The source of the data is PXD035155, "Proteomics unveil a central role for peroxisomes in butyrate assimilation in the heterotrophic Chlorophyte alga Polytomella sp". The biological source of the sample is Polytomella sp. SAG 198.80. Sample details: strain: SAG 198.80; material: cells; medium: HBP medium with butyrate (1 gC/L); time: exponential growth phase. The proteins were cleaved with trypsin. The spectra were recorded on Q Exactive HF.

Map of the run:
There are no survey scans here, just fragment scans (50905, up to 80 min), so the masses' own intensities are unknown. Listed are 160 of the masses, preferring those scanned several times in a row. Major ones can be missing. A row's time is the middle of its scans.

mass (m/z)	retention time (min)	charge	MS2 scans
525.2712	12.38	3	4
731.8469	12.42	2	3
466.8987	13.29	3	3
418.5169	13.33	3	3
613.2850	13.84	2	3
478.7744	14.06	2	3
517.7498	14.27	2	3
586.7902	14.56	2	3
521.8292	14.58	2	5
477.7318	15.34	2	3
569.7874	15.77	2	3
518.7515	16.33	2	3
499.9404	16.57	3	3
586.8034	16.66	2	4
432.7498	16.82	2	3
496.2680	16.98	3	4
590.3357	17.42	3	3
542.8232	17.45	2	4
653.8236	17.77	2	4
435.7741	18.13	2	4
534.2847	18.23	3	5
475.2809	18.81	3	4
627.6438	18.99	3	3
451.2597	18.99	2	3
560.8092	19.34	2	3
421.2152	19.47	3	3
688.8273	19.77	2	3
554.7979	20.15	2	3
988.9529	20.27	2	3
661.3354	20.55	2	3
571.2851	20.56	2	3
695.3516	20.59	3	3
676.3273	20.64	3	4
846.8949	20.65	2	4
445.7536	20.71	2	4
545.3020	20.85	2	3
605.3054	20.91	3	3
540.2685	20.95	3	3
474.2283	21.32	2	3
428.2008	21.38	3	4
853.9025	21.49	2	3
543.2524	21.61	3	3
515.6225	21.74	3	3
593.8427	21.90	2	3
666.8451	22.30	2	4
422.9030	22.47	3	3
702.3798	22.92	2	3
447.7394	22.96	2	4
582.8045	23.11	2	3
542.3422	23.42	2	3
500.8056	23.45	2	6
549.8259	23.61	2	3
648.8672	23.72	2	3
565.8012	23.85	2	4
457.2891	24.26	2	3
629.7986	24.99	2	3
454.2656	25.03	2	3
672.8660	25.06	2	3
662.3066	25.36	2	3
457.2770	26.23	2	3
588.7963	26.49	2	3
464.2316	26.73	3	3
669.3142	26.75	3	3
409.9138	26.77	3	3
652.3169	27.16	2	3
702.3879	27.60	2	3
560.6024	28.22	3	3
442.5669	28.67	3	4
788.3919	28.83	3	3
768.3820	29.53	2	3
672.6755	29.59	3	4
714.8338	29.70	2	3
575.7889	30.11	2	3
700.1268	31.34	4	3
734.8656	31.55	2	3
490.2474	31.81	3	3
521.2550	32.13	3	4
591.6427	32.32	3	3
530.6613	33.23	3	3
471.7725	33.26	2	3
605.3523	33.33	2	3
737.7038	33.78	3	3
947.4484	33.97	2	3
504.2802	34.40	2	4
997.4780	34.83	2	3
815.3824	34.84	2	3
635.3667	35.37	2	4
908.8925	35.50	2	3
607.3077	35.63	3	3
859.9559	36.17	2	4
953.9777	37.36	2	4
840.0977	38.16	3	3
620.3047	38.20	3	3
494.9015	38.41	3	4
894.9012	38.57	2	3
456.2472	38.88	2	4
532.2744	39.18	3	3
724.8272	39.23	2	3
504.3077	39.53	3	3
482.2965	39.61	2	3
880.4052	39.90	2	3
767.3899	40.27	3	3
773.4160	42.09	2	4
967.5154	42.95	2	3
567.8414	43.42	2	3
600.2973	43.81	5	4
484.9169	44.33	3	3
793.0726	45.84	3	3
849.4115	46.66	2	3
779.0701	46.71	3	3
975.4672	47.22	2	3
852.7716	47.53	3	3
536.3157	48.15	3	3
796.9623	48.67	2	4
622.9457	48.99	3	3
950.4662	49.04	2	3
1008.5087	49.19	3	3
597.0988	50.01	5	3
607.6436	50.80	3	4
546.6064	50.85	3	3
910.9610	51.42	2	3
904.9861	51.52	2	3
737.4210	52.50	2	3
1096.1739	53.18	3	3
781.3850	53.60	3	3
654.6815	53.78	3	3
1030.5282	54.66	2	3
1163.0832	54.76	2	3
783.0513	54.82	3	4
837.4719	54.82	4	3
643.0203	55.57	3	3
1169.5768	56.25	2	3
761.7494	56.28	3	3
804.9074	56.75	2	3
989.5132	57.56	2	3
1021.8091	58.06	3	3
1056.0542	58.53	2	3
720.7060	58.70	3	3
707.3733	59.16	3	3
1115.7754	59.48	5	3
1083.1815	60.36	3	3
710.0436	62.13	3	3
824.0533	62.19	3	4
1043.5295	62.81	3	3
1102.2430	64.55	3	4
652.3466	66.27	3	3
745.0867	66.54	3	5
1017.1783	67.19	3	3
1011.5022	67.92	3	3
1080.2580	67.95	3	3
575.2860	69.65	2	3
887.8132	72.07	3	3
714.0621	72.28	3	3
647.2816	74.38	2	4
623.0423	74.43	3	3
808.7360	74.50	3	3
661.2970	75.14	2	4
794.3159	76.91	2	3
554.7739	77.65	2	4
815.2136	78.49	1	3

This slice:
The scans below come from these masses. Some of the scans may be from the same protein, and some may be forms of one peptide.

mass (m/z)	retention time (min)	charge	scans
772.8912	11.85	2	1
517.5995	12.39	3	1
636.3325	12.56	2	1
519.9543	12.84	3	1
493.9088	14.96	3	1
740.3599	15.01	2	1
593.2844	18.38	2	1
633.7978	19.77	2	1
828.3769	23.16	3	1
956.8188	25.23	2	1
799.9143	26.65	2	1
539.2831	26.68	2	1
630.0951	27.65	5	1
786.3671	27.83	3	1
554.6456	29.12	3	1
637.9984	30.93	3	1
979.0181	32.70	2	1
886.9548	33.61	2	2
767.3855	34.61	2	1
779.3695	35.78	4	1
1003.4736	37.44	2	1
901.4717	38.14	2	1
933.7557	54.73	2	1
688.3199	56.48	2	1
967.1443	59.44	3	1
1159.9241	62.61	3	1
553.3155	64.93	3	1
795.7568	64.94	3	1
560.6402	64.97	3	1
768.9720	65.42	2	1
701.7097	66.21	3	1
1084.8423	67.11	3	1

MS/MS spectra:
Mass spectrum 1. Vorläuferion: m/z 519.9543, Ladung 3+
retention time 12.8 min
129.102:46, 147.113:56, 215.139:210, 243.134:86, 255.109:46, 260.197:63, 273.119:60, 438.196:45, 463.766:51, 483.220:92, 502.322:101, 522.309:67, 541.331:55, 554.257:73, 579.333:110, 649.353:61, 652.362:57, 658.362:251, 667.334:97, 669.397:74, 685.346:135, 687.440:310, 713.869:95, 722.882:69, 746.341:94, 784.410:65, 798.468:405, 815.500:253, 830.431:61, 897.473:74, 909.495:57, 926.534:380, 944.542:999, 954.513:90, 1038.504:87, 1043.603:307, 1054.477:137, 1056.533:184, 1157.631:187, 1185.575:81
Assignments: no ion series assigned
Proposed sequence: unidentified

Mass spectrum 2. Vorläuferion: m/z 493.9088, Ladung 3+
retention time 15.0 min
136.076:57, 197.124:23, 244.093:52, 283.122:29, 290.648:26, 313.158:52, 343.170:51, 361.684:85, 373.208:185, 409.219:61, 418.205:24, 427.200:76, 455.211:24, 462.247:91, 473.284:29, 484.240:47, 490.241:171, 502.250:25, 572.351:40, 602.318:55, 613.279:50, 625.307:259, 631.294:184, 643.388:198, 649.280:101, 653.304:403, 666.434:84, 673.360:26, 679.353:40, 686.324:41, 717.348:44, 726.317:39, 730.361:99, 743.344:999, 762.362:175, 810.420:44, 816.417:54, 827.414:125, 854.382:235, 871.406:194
Assignments: y3 = 373.208, y4 = 502.250, y5 = 631.294, y6 = 730.361, y7 = 827.414, b3 = 343.170, b4 = 490.241, b5 = 653.304, y4-H2O = 484.240, y5-H2O = 613.279, a4 = 462.247, a5 = 625.307, internal-PVEE = 455.211, imm Y = 136.076
Proposed sequence: GREFYPVEEPEK
Conf.: 0.99

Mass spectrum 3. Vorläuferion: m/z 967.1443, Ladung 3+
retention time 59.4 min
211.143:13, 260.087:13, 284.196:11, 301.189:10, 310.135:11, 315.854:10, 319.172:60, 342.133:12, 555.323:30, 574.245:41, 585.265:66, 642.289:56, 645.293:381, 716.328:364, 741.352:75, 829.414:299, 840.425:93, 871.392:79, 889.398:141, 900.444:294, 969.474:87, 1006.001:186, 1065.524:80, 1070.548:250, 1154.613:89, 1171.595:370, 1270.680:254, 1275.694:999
Assignments: y3 = 319.172, y6 = 645.293, y7 = 716.328, y8 = 829.414, y9 = 900.444, y11 = 1070.548, y12 = 1171.595, y13 = 1270.680, y20^2 = 1006.001, b3 = 260.087, b7 = 574.245, b10 = 889.398, b10-H2O = 871.392, internal-PPDFQ = 585.265, internal-PPDFQG = 642.289
Proposed sequence: DGSLGGSPFAPPDFQGVVTGLALAPNDGSR
Conf.: 0.90

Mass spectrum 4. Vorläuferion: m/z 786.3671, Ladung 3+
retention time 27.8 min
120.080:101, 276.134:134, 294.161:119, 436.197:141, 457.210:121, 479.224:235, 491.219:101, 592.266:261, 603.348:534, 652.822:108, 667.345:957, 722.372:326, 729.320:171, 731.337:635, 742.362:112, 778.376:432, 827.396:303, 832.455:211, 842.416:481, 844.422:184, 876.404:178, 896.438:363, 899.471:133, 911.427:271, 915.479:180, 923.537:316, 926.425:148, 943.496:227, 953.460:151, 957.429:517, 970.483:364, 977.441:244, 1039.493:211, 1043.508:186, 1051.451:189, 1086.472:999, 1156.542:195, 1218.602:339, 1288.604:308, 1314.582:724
Assignments: y3 = 457.210, y5 = 667.345, y7 = 896.438, y8 = 1043.508, b6 = 729.320, b7 = 842.416, b8 = 957.429, b8^2 = 479.224, b9 = 1086.472, b10^2 = 592.266, b11 = 1314.582, b12^2 = 731.337, y5-CH4SO = 603.348, y6-NH3 = 778.376, y7-CH4SO = 832.455, y9-H2O = 1156.542, imm F = 120.080
Proposed sequence: KYGHNEIDEPMFTQPLM(ox)YK
Conf.: 0.99

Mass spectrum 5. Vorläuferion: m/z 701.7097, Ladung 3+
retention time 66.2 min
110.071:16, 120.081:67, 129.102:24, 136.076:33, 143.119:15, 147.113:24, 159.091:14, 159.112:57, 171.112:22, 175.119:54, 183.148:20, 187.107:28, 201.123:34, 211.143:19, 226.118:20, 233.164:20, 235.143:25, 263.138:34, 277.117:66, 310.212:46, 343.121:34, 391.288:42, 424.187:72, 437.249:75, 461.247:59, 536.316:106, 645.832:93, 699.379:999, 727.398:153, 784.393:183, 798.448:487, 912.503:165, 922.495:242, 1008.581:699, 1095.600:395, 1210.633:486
Assignments: y1 = 175.119, y3 = 437.249, y4 = 536.316, y5 = 699.379, y6 = 798.448, y8 = 1008.581, y9 = 1095.600, y10 = 1210.633, b2 = 187.107, a2 = 159.112, internal-AV-CO = 143.119, internal-AV = 171.112, internal-PL-CO = 183.148, internal-PL = 211.143, internal-VY-CO = 235.143, internal-VY = 263.138, internal-FE = 277.117, internal-PLV = 310.212, internal-FEF = 424.187, imm F = 120.081, imm Y = 136.076
Proposed sequence: SVFEFLAVDSPLVYVVYR
Conf.: 0.99

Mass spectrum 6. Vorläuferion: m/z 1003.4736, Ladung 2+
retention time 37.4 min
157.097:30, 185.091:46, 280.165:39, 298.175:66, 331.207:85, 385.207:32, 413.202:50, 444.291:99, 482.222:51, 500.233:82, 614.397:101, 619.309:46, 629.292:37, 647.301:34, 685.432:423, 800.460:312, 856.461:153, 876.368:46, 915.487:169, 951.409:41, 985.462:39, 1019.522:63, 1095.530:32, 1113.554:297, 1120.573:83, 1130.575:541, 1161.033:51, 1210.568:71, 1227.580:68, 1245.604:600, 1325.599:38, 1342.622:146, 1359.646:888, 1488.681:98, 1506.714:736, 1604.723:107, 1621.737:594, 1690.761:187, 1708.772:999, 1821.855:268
Assignments: y3 = 331.207, y4 = 444.291, y6 = 614.397, y7 = 685.432, y8 = 800.460, y9 = 915.487, y11 = 1130.575, y12 = 1245.604, y13 = 1359.646, y14 = 1506.714, y15 = 1621.737, y16 = 1708.772, y17 = 1821.855, b2 = 185.091, b3 = 298.175, b4 = 385.207, b5 = 500.233, b6 = 647.301, b8 = 876.368, y11-NH3 = 1113.554, y13-NH3 = 1342.622, y15-NH3 = 1604.723, y16-H2O = 1690.761, b3-H2O = 280.165, b5-H2O = 482.222, b6-H2O = 629.292, a2 = 157.097, a6 = 619.309, internal-PLSD = 413.202
Proposed sequence: SPLSDFNDQSDDAGIIGVR
Conf.: 0.99

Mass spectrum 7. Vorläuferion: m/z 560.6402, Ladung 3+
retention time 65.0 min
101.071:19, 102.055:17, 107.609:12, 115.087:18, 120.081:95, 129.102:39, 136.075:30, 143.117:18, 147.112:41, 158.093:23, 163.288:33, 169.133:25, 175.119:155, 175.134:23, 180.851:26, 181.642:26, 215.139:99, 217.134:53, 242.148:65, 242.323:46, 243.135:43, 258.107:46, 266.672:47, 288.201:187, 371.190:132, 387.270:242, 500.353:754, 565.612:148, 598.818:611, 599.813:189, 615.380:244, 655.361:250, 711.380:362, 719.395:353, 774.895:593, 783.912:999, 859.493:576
Assignments: no ion series assigned
Proposed sequence: not identified

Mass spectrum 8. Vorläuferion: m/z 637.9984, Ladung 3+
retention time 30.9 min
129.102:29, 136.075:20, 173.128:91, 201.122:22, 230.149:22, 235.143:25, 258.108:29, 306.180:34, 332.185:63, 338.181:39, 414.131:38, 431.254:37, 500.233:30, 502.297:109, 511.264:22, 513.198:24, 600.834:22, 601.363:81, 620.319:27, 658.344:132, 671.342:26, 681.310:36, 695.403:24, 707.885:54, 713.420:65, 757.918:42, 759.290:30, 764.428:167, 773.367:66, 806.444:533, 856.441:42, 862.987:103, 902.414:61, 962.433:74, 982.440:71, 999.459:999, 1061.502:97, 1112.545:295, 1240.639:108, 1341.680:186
Assignments: y4 = 511.264, y5 = 658.344, y6 = 773.367, y7 = 902.414, y8 = 999.459, y8^2 = 500.233, y9 = 1112.545, y10 = 1240.639, y11 = 1341.680, y11^2 = 671.342, y15^2 = 856.441, b2 = 201.122, y8-NH3 = 982.440, a2 = 173.128, a3 = 230.149, internal-GEA = 258.108
Proposed sequence: SIGEAITKLPEDFQAHR
Conf.: 0.99

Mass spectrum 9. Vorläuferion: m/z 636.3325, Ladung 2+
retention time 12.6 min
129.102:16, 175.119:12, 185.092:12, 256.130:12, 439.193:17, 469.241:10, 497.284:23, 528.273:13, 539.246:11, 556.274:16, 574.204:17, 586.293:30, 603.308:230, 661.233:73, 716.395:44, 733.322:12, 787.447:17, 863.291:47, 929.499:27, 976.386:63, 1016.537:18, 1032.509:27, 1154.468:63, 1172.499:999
Assignments: y6 = 603.308, y7 = 716.395, y9 = 929.499, y10 = 1016.537, b2 = 185.092, b3 = 256.130, b6 = 556.274, y1-H2O = 129.102, b5-H2O = 439.193, b6-NH3 = 539.246, internal-PASNV = 469.241
Proposed sequence: SPASNVIPGSNTK
Conf.: 0.90

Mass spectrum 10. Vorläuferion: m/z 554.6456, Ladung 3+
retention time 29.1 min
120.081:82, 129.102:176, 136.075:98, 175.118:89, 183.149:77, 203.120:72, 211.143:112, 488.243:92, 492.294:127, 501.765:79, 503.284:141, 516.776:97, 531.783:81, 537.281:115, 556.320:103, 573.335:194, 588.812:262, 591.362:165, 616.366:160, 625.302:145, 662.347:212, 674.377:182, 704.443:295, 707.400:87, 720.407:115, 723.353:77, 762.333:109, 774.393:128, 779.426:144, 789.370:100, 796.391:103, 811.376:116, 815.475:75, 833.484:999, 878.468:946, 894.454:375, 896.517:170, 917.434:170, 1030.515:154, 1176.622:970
Assignments: y4 = 503.284, y5 = 616.366, y6 = 779.426, y7 = 894.454, y10 = 1176.622, y10^2 = 588.812, y11^2 = 662.347, y1-H2O = 129.102, y9-NH3^2 = 531.783, imm F = 120.081, imm Y = 136.075
Proposed sequence: KPLFPGKDYLDQLK
Conf.: 0.90

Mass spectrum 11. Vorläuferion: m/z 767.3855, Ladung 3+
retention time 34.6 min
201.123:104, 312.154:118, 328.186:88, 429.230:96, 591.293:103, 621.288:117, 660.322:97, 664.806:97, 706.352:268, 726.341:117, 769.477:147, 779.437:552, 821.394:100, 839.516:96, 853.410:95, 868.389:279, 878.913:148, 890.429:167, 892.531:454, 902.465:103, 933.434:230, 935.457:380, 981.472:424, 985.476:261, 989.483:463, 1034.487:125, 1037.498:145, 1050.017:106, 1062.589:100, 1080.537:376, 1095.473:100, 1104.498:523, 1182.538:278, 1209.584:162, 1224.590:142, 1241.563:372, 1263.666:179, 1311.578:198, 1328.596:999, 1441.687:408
Assignments: y8 = 902.465, y9 = 989.483, y10 = 1104.498, y11 = 1241.563, y11^2 = 621.288, y12 = 1328.596, y12^2 = 664.806, y13 = 1441.687, y15^2 = 821.394, y16^2 = 878.913, y17^2 = 935.457, b2 = 201.123, b4 = 429.230, y12-NH3 = 1311.578, b3-H2O = 312.154, internal-VLD = 328.186
Proposed sequence: VTEVLDSILSHDSAEQQAEVK with an M+2 precursor
Conf.: 0.99

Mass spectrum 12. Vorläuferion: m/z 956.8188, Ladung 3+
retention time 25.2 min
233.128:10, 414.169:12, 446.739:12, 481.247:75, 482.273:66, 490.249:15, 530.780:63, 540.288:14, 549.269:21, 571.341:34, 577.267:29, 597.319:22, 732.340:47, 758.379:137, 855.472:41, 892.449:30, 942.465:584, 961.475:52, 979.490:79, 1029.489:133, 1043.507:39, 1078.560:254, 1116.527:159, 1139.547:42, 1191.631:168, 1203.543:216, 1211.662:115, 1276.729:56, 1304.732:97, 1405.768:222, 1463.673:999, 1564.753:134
Assignments: y7 = 758.379, y9 = 942.465, y10 = 1029.489, y11 = 1116.527, y12 = 1203.543, y14 = 1463.673, y14^2 = 732.340, y15 = 1564.753, b4 = 482.273, b8 = 892.449, b8^2 = 446.739, b9 = 979.490, b9^2 = 490.249, b10 = 1078.560, b11 = 1191.631, b12 = 1304.732, b13 = 1405.768, b4-NH3^2 = 233.128, b9-H2O = 961.475, b9-H2O^2 = 481.247, b10-H2O^2 = 530.780, a12 = 1276.729
Proposed sequence: LRPDPNAQSVILTPYSSSPSPSSSQPR
Conf.: 0.90

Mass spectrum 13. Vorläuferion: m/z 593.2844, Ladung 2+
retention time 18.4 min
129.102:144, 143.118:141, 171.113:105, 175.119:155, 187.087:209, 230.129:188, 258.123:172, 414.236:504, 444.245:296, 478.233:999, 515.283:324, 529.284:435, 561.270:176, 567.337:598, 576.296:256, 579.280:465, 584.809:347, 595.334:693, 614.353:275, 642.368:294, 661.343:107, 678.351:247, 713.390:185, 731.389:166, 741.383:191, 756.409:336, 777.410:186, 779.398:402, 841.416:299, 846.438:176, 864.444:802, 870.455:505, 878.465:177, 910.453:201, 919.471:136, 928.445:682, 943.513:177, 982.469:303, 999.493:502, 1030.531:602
Assignments: y4 = 478.233, y5 = 579.280, y6 = 678.351, y7 = 841.416, y8 = 928.445, b2 = 258.123, y1-H2O = 129.102, y4-CH4SO = 414.236, y5-CH4SO = 515.283, y5-H2O = 561.270, y6-CH4SO = 614.353, y7-CH4SO = 777.410, y8-CH4SO = 864.444, a2 = 230.129
Proposed sequence: AWSYVTPM(ox)SK
Conf.: 0.98

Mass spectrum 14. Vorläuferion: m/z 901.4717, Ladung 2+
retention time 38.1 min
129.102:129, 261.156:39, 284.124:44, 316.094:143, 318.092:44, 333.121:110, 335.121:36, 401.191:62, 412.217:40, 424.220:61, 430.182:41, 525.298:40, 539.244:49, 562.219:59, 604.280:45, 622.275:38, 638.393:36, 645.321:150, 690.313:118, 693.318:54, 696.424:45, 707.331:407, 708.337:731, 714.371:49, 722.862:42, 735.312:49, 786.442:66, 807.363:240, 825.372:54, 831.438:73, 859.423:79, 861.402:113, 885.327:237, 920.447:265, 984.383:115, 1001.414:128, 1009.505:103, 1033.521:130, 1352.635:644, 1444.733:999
Assignments: y5 = 622.275, y6 = 693.318, y7 = 807.363, y8 = 920.447, y9 = 1033.521, y13 = 1444.733, y13^2 = 722.862, y1-H2O = 129.102, y5-H2O = 604.280, y13-NH3^2 = 714.371, internal-PSNL = 412.217, internal-PSNLL = 525.298
Proposed sequence: DLKPSNLLLNASC(cam)DLK with an M+1 precursor
Conf.: 0.90

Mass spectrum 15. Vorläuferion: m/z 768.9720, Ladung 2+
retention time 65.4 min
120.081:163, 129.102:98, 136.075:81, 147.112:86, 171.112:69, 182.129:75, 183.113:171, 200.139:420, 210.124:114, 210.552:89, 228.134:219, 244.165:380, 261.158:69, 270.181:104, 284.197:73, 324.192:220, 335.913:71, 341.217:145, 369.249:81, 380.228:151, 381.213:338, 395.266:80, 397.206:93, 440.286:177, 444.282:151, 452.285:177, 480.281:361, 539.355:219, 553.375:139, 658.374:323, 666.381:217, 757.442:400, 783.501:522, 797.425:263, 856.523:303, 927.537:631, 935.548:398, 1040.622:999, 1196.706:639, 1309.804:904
Assignments: y1 = 147.112, y2 = 244.165, y4 = 444.282, y6 = 658.374, y7 = 757.442, y9 = 927.537, y10 = 1040.622, y12 = 1196.706, y13 = 1309.804, b2 = 228.134, b3 = 341.217, y1-H2O = 129.102, b2-H2O = 210.124, b3-NH3 = 324.192, b4-H2O = 380.228, b4-NH3 = 381.213, b5-NH3 = 480.281, a2 = 200.139, internal-LG = 171.112, internal-VLG = 270.181, internal-VLA = 284.197, internal-VLGV = 369.249
Proposed sequence: QVLGVLAVVVDSLPK
Conf.: 0.99

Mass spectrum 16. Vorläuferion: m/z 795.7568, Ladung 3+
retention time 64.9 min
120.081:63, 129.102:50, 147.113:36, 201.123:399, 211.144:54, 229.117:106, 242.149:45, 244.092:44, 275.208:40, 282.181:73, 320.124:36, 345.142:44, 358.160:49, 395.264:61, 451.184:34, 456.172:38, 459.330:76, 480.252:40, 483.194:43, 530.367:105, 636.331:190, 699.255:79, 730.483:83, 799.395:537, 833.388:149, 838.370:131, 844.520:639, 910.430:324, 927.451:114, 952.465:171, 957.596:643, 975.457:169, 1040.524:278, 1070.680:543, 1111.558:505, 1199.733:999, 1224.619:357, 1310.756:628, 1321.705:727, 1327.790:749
Assignments: y1 = 147.113, y2 = 275.208, y4 = 459.330, y5 = 530.367, y7 = 730.483, y8 = 844.520, y9 = 957.596, y10 = 1070.680, y11 = 1199.733, y12 = 1327.790, b2 = 229.117, b3 = 358.160, y1-H2O = 129.102, y12-NH3 = 1310.756, b20-NH3^2 = 1111.558, a2 = 201.123, internal-LQ = 242.149, internal-EN = 244.092, internal-ENT = 345.142
Proposed sequence: DLENTENELQELLNSLAALKK
Conf.: 0.99

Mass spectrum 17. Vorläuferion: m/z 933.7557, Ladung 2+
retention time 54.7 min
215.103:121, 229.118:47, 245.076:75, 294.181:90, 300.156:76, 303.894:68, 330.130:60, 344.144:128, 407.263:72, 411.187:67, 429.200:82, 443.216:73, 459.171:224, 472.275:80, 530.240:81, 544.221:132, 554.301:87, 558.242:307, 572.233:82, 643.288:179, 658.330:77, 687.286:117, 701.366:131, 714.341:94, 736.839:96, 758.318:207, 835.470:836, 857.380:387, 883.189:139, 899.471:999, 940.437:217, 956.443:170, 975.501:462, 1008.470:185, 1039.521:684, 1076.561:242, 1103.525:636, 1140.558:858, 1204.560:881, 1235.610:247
Assignments: no ion series assigned
Proposed sequence: not identified

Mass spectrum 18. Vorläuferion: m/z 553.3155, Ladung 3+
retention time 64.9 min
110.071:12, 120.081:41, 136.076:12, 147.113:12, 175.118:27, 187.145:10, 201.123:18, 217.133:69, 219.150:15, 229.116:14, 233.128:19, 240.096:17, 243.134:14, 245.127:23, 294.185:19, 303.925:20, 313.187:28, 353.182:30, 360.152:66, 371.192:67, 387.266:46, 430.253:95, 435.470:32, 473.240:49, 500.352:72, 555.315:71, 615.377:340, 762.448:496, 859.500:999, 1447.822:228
Assignments: y1 = 175.118, y3 = 387.266, y4 = 500.352, y5 = 615.377, y6 = 762.448, y7 = 859.500, y7^2 = 430.253, b2 = 243.134, b3 = 371.192, b5 = 555.315, b3-H2O = 353.182, internal-DL-CO = 201.123, internal-PF-CO = 217.133, internal-DL = 229.116, internal-PF = 245.127, internal-QLA = 313.187, internal-PFD = 360.152, internal-PFDL = 473.240, imm F = 120.081
Proposed sequence: IEQLAPFPFDLVLR
Conf.: 0.99

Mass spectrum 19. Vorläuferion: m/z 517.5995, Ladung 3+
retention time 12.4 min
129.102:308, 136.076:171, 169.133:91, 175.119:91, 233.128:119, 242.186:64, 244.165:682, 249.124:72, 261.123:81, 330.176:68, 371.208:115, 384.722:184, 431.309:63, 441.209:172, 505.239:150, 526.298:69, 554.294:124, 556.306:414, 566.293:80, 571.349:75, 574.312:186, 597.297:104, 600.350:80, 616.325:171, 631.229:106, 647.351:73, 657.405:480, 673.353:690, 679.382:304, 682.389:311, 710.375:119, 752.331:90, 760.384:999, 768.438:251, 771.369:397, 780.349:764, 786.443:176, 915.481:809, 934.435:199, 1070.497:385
Assignments: y1 = 175.119, y3 = 431.309, y5 = 657.405, y6 = 786.443, y7 = 915.481, y9^2 = 556.306, y9^3 = 371.208, y6-H2O = 768.438, y6-H2O^2 = 384.722, a2 = 249.124, imm Y = 136.076
Proposed sequence: EFYPVEEPEKKR
Conf.: 0.99

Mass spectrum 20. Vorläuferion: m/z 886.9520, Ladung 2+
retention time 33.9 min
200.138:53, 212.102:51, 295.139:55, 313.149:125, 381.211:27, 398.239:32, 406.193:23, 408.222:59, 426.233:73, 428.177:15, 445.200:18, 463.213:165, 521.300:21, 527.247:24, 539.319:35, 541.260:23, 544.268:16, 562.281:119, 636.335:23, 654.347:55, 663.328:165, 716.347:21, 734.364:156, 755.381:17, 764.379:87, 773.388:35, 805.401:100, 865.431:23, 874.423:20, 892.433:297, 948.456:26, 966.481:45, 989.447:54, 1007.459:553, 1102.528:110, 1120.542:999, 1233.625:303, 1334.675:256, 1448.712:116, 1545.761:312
Assignments: y4 = 406.193, y5 = 463.213, y6 = 562.281, y7 = 663.328, y8 = 734.364, y9 = 805.401, y10 = 892.433, y11 = 1007.459, y12 = 1120.542, y13 = 1233.625, y14 = 1334.675, y15 = 1448.712, y16 = 1545.761, y16^2 = 773.388, y5-H2O = 445.200, y6-H2O = 544.268, y8-H2O = 716.347, y10-H2O = 874.423, y11-H2O = 989.447, y12-H2O = 1102.528, y16-H2O^2 = 764.379, b6-NH3 = 636.335, a2 = 200.138, internal-PN = 212.102, internal-PNT-H2O = 295.139, internal-PNT = 313.149, internal-LPNT = 426.233, internal-PNTII = 539.319, internal-PNTIID = 654.347
Proposed sequence: NLPNTIIDSAATVGSDGK
Conf.: 0.99

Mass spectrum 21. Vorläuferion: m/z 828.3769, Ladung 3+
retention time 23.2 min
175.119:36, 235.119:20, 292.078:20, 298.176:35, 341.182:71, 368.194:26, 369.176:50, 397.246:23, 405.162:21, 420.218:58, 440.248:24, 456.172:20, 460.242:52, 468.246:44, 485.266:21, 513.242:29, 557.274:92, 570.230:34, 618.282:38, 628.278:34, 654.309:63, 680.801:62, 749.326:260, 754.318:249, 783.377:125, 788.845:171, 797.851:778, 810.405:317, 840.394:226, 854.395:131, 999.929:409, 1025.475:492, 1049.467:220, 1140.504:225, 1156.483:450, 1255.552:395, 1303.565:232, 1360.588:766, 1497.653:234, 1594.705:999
Assignments: y1 = 175.119, y4 = 420.218, y5 = 557.274, y7 = 783.377, y8 = 840.394, y10 = 1025.475, y10^2 = 513.242, y11 = 1140.504, y12 = 1303.565, y13 = 1360.588, y13^2 = 680.801, y14 = 1497.653, y14^2 = 749.326, y15 = 1594.705, y15^2 = 797.851, y16^2 = 854.395, y18^2 = 999.929, y19^2 = 1049.467, b5 = 485.266, y15-H2O^2 = 788.845, b4-H2O = 368.194, b4-NH3 = 369.176, b5-NH3 = 468.246, b6-NH3 = 628.278, internal-PH = 235.119, internal-C(cam)M = 292.078, internal-C(cam)ML = 405.162, internal-PHGYD = 570.230
Proposed sequence: QSGLVC(cam)MLPHGYDGQGPEHSSAR
Conf.: 0.99

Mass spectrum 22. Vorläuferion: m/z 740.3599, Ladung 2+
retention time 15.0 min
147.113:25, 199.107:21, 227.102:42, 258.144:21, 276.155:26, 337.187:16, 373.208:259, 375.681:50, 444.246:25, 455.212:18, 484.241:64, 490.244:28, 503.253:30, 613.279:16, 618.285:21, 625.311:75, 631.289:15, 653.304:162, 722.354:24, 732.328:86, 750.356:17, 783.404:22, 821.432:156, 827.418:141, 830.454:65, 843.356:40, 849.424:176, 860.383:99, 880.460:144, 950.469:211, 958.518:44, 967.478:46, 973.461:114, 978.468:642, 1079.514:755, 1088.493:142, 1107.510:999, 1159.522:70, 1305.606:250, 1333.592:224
Same neutral mass as scan 2, in a different charge state and at about the same time. The peaks in common include that scan's b4, b5, y3, y5 and y7.
Assignments: y1 = 147.113, y2 = 276.155, y3 = 373.208, y5 = 631.289, y7 = 827.418, b4 = 490.244, b5 = 653.304, b6 = 750.356, b6^2 = 375.681, b7 = 849.424, b8 = 978.468, b9 = 1107.510, y2-H2O = 258.144, y4-H2O = 484.241, y5-H2O = 613.279, a5 = 625.311, a7 = 821.432, a8 = 950.469, a9 = 1079.514, internal-EP-CO = 199.107, internal-EP = 227.102, internal-PVEE = 455.212
Proposed sequence: GREFYPVEEPEK
Conf.: 0.99

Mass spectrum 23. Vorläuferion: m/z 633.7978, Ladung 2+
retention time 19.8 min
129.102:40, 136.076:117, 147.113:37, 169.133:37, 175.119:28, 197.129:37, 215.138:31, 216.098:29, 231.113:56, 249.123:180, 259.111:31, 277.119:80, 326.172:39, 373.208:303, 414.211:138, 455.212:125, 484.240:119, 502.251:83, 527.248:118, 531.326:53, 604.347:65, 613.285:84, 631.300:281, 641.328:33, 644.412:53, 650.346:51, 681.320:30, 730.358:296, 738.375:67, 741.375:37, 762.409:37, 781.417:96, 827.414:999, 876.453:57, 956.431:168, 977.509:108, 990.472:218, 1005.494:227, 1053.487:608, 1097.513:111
Relative to scan 2, this peptide measures about 213.12 Da lighter. Shared peaks include scan 2's y3, y4, y6 and y7. Moved by the same mass: scan 2's b4 to 277.119 (b2 here).
Assignments: y1 = 147.113, y3 = 373.208, y4 = 502.251, y6 = 730.358, y7 = 827.414, y7^2 = 414.211, y8 = 990.472, b2 = 277.119, y1-H2O = 129.102, y4-H2O = 484.240, y5-H2O = 613.285, b2-H2O = 259.111, a2 = 249.123, internal-PV-CO = 169.133, internal-PV = 197.129, internal-PVE = 326.172, internal-PVEE = 455.212, imm Y = 136.076
Proposed sequence: EFYPVEEPEK
Conf.: 0.99

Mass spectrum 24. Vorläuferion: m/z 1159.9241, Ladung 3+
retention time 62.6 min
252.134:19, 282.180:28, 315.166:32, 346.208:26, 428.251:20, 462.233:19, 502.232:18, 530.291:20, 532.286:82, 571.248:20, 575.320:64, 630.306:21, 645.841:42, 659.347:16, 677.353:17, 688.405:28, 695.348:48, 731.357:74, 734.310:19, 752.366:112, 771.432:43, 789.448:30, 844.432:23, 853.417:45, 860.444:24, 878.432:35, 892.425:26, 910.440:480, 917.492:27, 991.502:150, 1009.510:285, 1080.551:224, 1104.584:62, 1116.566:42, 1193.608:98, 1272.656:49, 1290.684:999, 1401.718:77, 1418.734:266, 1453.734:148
Assignments: y3 = 346.208, y4 = 532.286, y5 = 695.348, y6 = 752.366, y7 = 853.417, y8 = 910.440, y9 = 1009.510, y10 = 1080.551, y11 = 1193.608, y12 = 1290.684, y12^2 = 645.841, y13 = 1453.734, b3 = 315.166, b4 = 428.251, b5 = 575.320, b6 = 688.405, b7 = 789.448, b9 = 991.502, b10 = 1104.584, b13 = 1418.734, y8-H2O = 892.425, y12-H2O = 1272.656, b7-H2O = 771.432, b13-NH3 = 1401.718, internal-LPA = 282.180, internal-SNIF = 462.233
Proposed sequence: LSNIFLTSDISNLPATYSSYPLAVGTGYWAQK
Conf.: 0.99

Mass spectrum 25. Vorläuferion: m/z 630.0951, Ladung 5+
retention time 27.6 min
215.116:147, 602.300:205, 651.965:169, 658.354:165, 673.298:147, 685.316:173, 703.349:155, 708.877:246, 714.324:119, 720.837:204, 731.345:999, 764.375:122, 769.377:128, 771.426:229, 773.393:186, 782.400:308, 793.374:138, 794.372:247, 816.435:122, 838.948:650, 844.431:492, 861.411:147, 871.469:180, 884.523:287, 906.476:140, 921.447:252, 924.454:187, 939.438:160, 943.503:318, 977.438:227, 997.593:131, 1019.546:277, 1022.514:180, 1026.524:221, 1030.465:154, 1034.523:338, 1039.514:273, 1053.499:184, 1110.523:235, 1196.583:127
Assignments: y7 = 871.469, y17^3 = 673.298, b5 = 602.300, b6 = 731.345, b7 = 844.431, b8 = 943.503, b6-NH3 = 714.324, b13-NH3^2 = 793.374, b14-H2O^2 = 861.411, a6 = 703.349, a7 = 816.435
Proposed sequence: RYPNAEIVWSQEEHM(ox)NM(ox)GAYSHVLPR
Conf.: 0.60

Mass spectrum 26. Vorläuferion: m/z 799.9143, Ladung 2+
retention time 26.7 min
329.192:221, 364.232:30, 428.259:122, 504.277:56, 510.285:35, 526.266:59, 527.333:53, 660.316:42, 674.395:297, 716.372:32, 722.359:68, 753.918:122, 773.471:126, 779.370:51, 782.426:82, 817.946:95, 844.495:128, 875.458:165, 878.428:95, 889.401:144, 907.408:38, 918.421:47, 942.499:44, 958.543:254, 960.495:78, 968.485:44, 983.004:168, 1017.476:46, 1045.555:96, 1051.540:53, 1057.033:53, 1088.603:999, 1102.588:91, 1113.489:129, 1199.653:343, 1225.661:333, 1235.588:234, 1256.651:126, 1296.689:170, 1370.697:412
Assignments: y3 = 329.192, y4 = 428.259, y5 = 527.333, y6 = 674.395, y7 = 773.471, y8 = 844.495, y9 = 958.543, y11 = 1102.588, y12 = 1199.653, y13 = 1256.651, y15 = 1370.697, y14-NH3 = 1296.689
Proposed sequence: VEGGGPGSNAVFVVPGR
Conf.: 0.99

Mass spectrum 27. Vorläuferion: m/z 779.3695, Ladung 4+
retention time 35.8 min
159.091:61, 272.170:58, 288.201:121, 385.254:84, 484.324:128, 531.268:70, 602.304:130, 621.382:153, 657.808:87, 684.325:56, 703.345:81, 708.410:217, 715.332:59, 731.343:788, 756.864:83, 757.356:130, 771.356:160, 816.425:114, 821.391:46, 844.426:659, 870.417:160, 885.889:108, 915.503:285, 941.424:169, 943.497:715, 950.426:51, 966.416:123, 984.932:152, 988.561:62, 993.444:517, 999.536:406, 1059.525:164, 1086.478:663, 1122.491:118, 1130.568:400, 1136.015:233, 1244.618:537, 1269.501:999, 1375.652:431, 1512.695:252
Assignments: y2 = 272.170, y3 = 385.254, y4 = 484.324, y5 = 621.382, y6 = 708.410, y9 = 999.536, y10 = 1130.568, y11 = 1244.618, y12 = 1375.652, y13 = 1512.695, y13^2 = 756.864, y14^2 = 821.391, y15^2 = 885.889, y17^2 = 993.444, y18^2 = 1086.478, y19^2 = 1136.015, b4 = 531.268, b5 = 602.304, b6 = 731.343, b7 = 844.426, b8 = 943.497, b14^2 = 870.417, b19^2 = 1122.491, y16-NH3^2 = 941.424, y17-NH3^2 = 984.932, a6 = 703.345, a8 = 915.503, imm W = 159.091
Proposed sequence: RYPNAEIVWSQEEHMNMGAYSHVLPR
Conf.: 0.99

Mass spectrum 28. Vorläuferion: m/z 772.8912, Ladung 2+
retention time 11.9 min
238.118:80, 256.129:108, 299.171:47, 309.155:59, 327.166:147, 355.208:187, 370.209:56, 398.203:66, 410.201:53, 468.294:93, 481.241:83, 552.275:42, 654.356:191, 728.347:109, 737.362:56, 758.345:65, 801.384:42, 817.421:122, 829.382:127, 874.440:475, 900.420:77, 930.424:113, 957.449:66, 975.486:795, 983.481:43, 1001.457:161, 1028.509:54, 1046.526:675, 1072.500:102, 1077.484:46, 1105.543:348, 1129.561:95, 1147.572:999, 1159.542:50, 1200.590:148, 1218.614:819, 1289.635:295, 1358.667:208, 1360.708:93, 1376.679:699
Assignments: y3 = 355.208, y4 = 468.294, y6 = 654.356, y7 = 817.421, y8 = 874.440, y9 = 975.486, y10 = 1046.526, y11 = 1147.572, y12 = 1218.614, y13 = 1289.635, y14 = 1376.679, y15^2 = 737.362, b3 = 256.129, b4 = 327.166, b5 = 398.203, b12 = 1077.484, y10-H2O = 1028.509, y11-H2O = 1129.561, y12-H2O = 1200.590, y14-H2O = 1358.667, b3-H2O = 238.118, b4-H2O = 309.155, b6-H2O = 481.241, b7-H2O = 552.275, b11-H2O = 930.424, a4 = 299.171, a5 = 370.209
Proposed sequence: APSAATATGYGEIHAK
Conf.: 0.99

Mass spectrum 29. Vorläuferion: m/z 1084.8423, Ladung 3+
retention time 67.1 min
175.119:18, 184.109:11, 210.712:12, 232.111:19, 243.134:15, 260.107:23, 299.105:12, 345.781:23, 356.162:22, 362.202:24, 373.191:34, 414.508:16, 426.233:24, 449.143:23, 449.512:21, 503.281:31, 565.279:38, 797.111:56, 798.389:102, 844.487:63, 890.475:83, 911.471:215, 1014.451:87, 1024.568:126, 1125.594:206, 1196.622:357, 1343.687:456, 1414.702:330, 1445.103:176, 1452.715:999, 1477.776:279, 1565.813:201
Assignments: y1 = 175.119, y7 = 798.389, y8 = 911.471, y9 = 1024.568, y10 = 1125.594, y11 = 1196.622, y12 = 1343.687, b2 = 260.107, b3 = 373.191, y5-NH3 = 565.279, b3-NH3 = 356.162, b10-H2O = 1014.451, a2 = 232.111, internal-IE = 243.134
Proposed sequence: QMIESGTGLDWAM(ox)AEAMAFATLLSEGNHVR
Conf.: 0.60
Other possibilities: QMIESGTGLDWAMAEAM(ox)AFATLLSEGNHVR (confidence 0.30)
The site of the modification is ambiguous.

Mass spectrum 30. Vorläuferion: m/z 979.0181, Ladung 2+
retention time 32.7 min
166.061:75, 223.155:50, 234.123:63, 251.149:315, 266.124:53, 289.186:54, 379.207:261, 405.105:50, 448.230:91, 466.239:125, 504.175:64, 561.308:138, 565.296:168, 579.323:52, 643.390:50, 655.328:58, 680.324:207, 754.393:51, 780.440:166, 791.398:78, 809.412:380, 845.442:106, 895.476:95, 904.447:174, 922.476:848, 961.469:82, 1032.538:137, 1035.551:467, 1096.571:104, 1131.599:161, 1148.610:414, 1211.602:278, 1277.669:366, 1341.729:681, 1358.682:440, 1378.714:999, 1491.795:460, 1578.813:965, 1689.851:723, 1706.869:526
Assignments: y3 = 289.186, y5 = 565.296, y6 = 680.324, y9 = 1035.551, y11 = 1277.669, y12 = 1378.714, y13 = 1491.795, b2 = 251.149, b3 = 379.207, b4 = 466.239, b5 = 579.323, b7 = 809.412, y8-H2O = 904.447, y15-NH3 = 1689.851, y15-NH3^2 = 845.442, b4-H2O = 448.230, b5-H2O = 561.308, b7-H2O = 791.398, a2 = 223.155, internal-HQ = 266.124
Proposed sequence: IHQSITEILNKDFEAAK
Conf.: 0.99

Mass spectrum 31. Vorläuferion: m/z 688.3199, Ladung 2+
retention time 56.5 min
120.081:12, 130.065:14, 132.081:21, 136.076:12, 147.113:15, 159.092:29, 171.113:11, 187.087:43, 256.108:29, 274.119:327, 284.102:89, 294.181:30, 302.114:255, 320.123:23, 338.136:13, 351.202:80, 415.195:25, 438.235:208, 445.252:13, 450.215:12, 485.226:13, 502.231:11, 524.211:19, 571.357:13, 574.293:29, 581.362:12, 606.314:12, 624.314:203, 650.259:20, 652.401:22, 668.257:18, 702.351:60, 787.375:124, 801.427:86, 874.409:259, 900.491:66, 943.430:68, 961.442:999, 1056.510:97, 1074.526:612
Assignments: y1 = 147.113, y2 = 294.181, y3 = 351.202, y4 = 438.235, y5 = 624.314, y6 = 787.375, y7 = 874.409, y8 = 961.442, y9 = 1074.526, b2 = 302.114, b3 = 415.195, b4 = 502.231, y8-H2O = 943.430, y9-H2O = 1056.510, b2-H2O = 284.102, a2 = 274.119, internal-SSY-H2O = 320.123, internal-SSY = 338.136, internal-SSYW = 524.211, imm F = 120.081, imm Y = 136.076, imm W = 159.092
Proposed sequence: DWLSSYWSGFK
Conf.: 0.99

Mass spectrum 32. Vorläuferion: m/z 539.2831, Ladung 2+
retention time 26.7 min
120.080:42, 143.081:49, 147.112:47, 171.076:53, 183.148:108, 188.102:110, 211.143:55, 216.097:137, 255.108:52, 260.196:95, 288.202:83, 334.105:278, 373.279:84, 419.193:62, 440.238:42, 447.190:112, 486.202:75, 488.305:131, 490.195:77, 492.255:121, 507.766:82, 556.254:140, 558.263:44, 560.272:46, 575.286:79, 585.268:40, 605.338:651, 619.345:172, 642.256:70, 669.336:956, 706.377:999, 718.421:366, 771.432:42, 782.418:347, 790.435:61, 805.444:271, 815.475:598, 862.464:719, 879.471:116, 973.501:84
Assignments: y1 = 147.112, y2 = 260.196, y3 = 373.279, y4 = 488.305, y5 = 619.345, y6 = 706.377, y7 = 805.444, y8 = 862.464, b2 = 216.097, b3-H2O = 255.108, a2 = 188.102, internal-SMD = 334.105, internal-SMDI = 447.190
Proposed sequence: NTGVSMDILK
Conf.: 0.99

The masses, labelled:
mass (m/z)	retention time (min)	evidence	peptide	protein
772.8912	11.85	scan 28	APSAATATGYGEIHAK	2-oxoglutarate dehydrogenase, mitochondrial (A0A7S0YTI5)
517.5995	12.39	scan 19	EFYPVEEPEKKR	2-oxoglutarate dehydrogenase, mitochondrial (A0A7S0YTI5)
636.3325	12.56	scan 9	SPASNVIPGSNTK	4-hydroxyphenylpyruvate dioxygenase (A0A7S0UWB0)
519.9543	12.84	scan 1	unlabelled	-
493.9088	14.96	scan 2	GREFYPVEEPEK	2-oxoglutarate dehydrogenase, mitochondrial (A0A7S0YTI5)
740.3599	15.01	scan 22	GREFYPVEEPEK	2-oxoglutarate dehydrogenase, mitochondrial (A0A7S0YTI5)
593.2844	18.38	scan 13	AWSYVTPM(ox)SK	Attractin/MKLN-like beta-propeller domain-containing protein (A0A7S0UVS6)
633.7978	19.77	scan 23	EFYPVEEPEK	2-oxoglutarate dehydrogenase, mitochondrial (A0A7S0YTI5)
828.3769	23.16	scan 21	QSGLVC(cam)MLPHGYDGQGPEHSSAR	2-oxoglutarate dehydrogenase, mitochondrial (A0A7S0YTI5)
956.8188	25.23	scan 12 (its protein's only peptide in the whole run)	LRPDPNAQSVILTPYSSSPSPSSSQPR	Ubiquitinyl hydrolase 1 (A0A7S0VK95) (rests on one peptide)
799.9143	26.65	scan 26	VEGGGPGSNAVFVVPGR	Alpha-1,6-glucosidases pullulanase-type C-terminal domain-containing protein (A0A7S0UVW4)
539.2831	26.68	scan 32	NTGVSMDILK	2-oxoglutarate dehydrogenase, mitochondrial (A0A7S0YTI5)
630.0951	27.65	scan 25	RYPNAEIVWSQEEHM(ox)NM(ox)GAYSHVLPR (uncertain)	2-oxoglutarate dehydrogenase, mitochondrial (A0A7S0YTI5), if the peptide is right
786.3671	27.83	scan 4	KYGHNEIDEPMFTQPLM(ox)YK	2-oxoglutarate dehydrogenase, mitochondrial (A0A7S0YTI5)
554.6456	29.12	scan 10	KPLFPGKDYLDQLK	Mitogen-activated protein kinase (A0A7S0YYC0)
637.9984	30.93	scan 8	SIGEAITKLPEDFQAHR	2-oxoglutarate dehydrogenase, mitochondrial (A0A7S0YTI5)
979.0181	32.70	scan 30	IHQSITEILNKDFEAAK	2-oxoglutarate dehydrogenase, mitochondrial (A0A7S0YTI5)
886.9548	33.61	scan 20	NLPNTIIDSAATVGSDGK	Attractin/MKLN-like beta-propeller domain-containing protein (A0A7S0UVS6)
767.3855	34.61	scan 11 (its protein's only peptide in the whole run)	VTEVLDSILSHDSAEQQAEVK with an M+2 precursor	Ubiquitinyl hydrolase 1 (A0A7S0VK95) (rests on one peptide)
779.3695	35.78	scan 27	RYPNAEIVWSQEEHMNMGAYSHVLPR	2-oxoglutarate dehydrogenase, mitochondrial (A0A7S0YTI5)
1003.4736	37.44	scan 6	SPLSDFNDQSDDAGIIGVR	2-oxoglutarate dehydrogenase, mitochondrial (A0A7S0YTI5)
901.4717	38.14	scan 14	DLKPSNLLLNASC(cam)DLK with an M+1 precursor	Mitogen-activated protein kinase (A0A7S0YYC0)
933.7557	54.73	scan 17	unlabelled	-
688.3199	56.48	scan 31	DWLSSYWSGFK	2-oxoglutarate dehydrogenase, mitochondrial (A0A7S0YTI5)
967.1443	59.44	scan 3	DGSLGGSPFAPPDFQGVVTGLALAPNDGSR	Alpha-1,6-glucosidases pullulanase-type C-terminal domain-containing protein (A0A7S0UVW4)
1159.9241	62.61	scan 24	LSNIFLTSDISNLPATYSSYPLAVGTGYWAQK	Attractin/MKLN-like beta-propeller domain-containing protein (A0A7S0UVS6)
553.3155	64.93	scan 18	IEQLAPFPFDLVLR	2-oxoglutarate dehydrogenase, mitochondrial (A0A7S0YTI5)
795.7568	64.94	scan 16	DLENTENELQELLNSLAALKK	Prefoldin subunit 4 (A0A7S0V407)
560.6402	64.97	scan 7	unlabelled	-
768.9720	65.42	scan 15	QVLGVLAVVVDSLPK	Alpha-1,6-glucosidases pullulanase-type C-terminal domain-containing protein (A0A7S0UVW4)
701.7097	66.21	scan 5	SVFEFLAVDSPLVYVVYR	Attractin/MKLN-like beta-propeller domain-containing protein (A0A7S0UVS6)
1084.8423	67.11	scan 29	QMIESGTGLDWAM(ox)AEAMAFATLLSEGNHVR (site uncertain)	2-oxoglutarate dehydrogenase, mitochondrial (A0A7S0YTI5)

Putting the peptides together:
- Scans 2, 4, 6, 8, 18, 19, 21, 22, 23, 27, 28, 29, 30, 31 and 32: 14 peptides of 2-oxoglutarate dehydrogenase, mitochondrial (PPAR00522_LOCUS21743, A0A7S0YTI5, Polytomella parva). These scans cover residues 496-514, 544-560, 568-578, 588-614, 625-654, 755-777, 858-876, 891-904, 934-947, 951-976 and 998-1013 of its 1027 residues. Scan 25 may belong here too.
- Scans 3, 15 and 26: 3 peptides of Alpha-1,6-glucosidases pullulanase-type C-terminal domain-containing protein (PPAR00522_LOCUS4081, A0A7S0UVW4, Polytomella parva). These scans cover residues 77-106, 329-343 and 414-430 of its 432 residues.
- Scans 5, 13, 20 and 24: 4 peptides of Attractin/MKLN-like beta-propeller domain-containing protein (PPAR00522_LOCUS9740, A0A7S0UVS6, Polytomella parva). These scans cover residues 73-104, 206-223, 305-314 and 408-425 of its 441 residues.
- Scans 10 and 14: 2 peptides of Mitogen-activated protein kinase (PPAR00522_LOCUS22806, A0A7S0YYC0, Polytomella parva). These scans cover residues 179-194 and 251-264 of its 383 residues.
- Scans 11 and 12: 2 peptides of Ubiquitinyl hydrolase 1 (PPAR00522_LOCUS19986, A0A7S0VK95, Polytomella parva). These scans cover residues 163-183 and 513-539 of its 649 residues.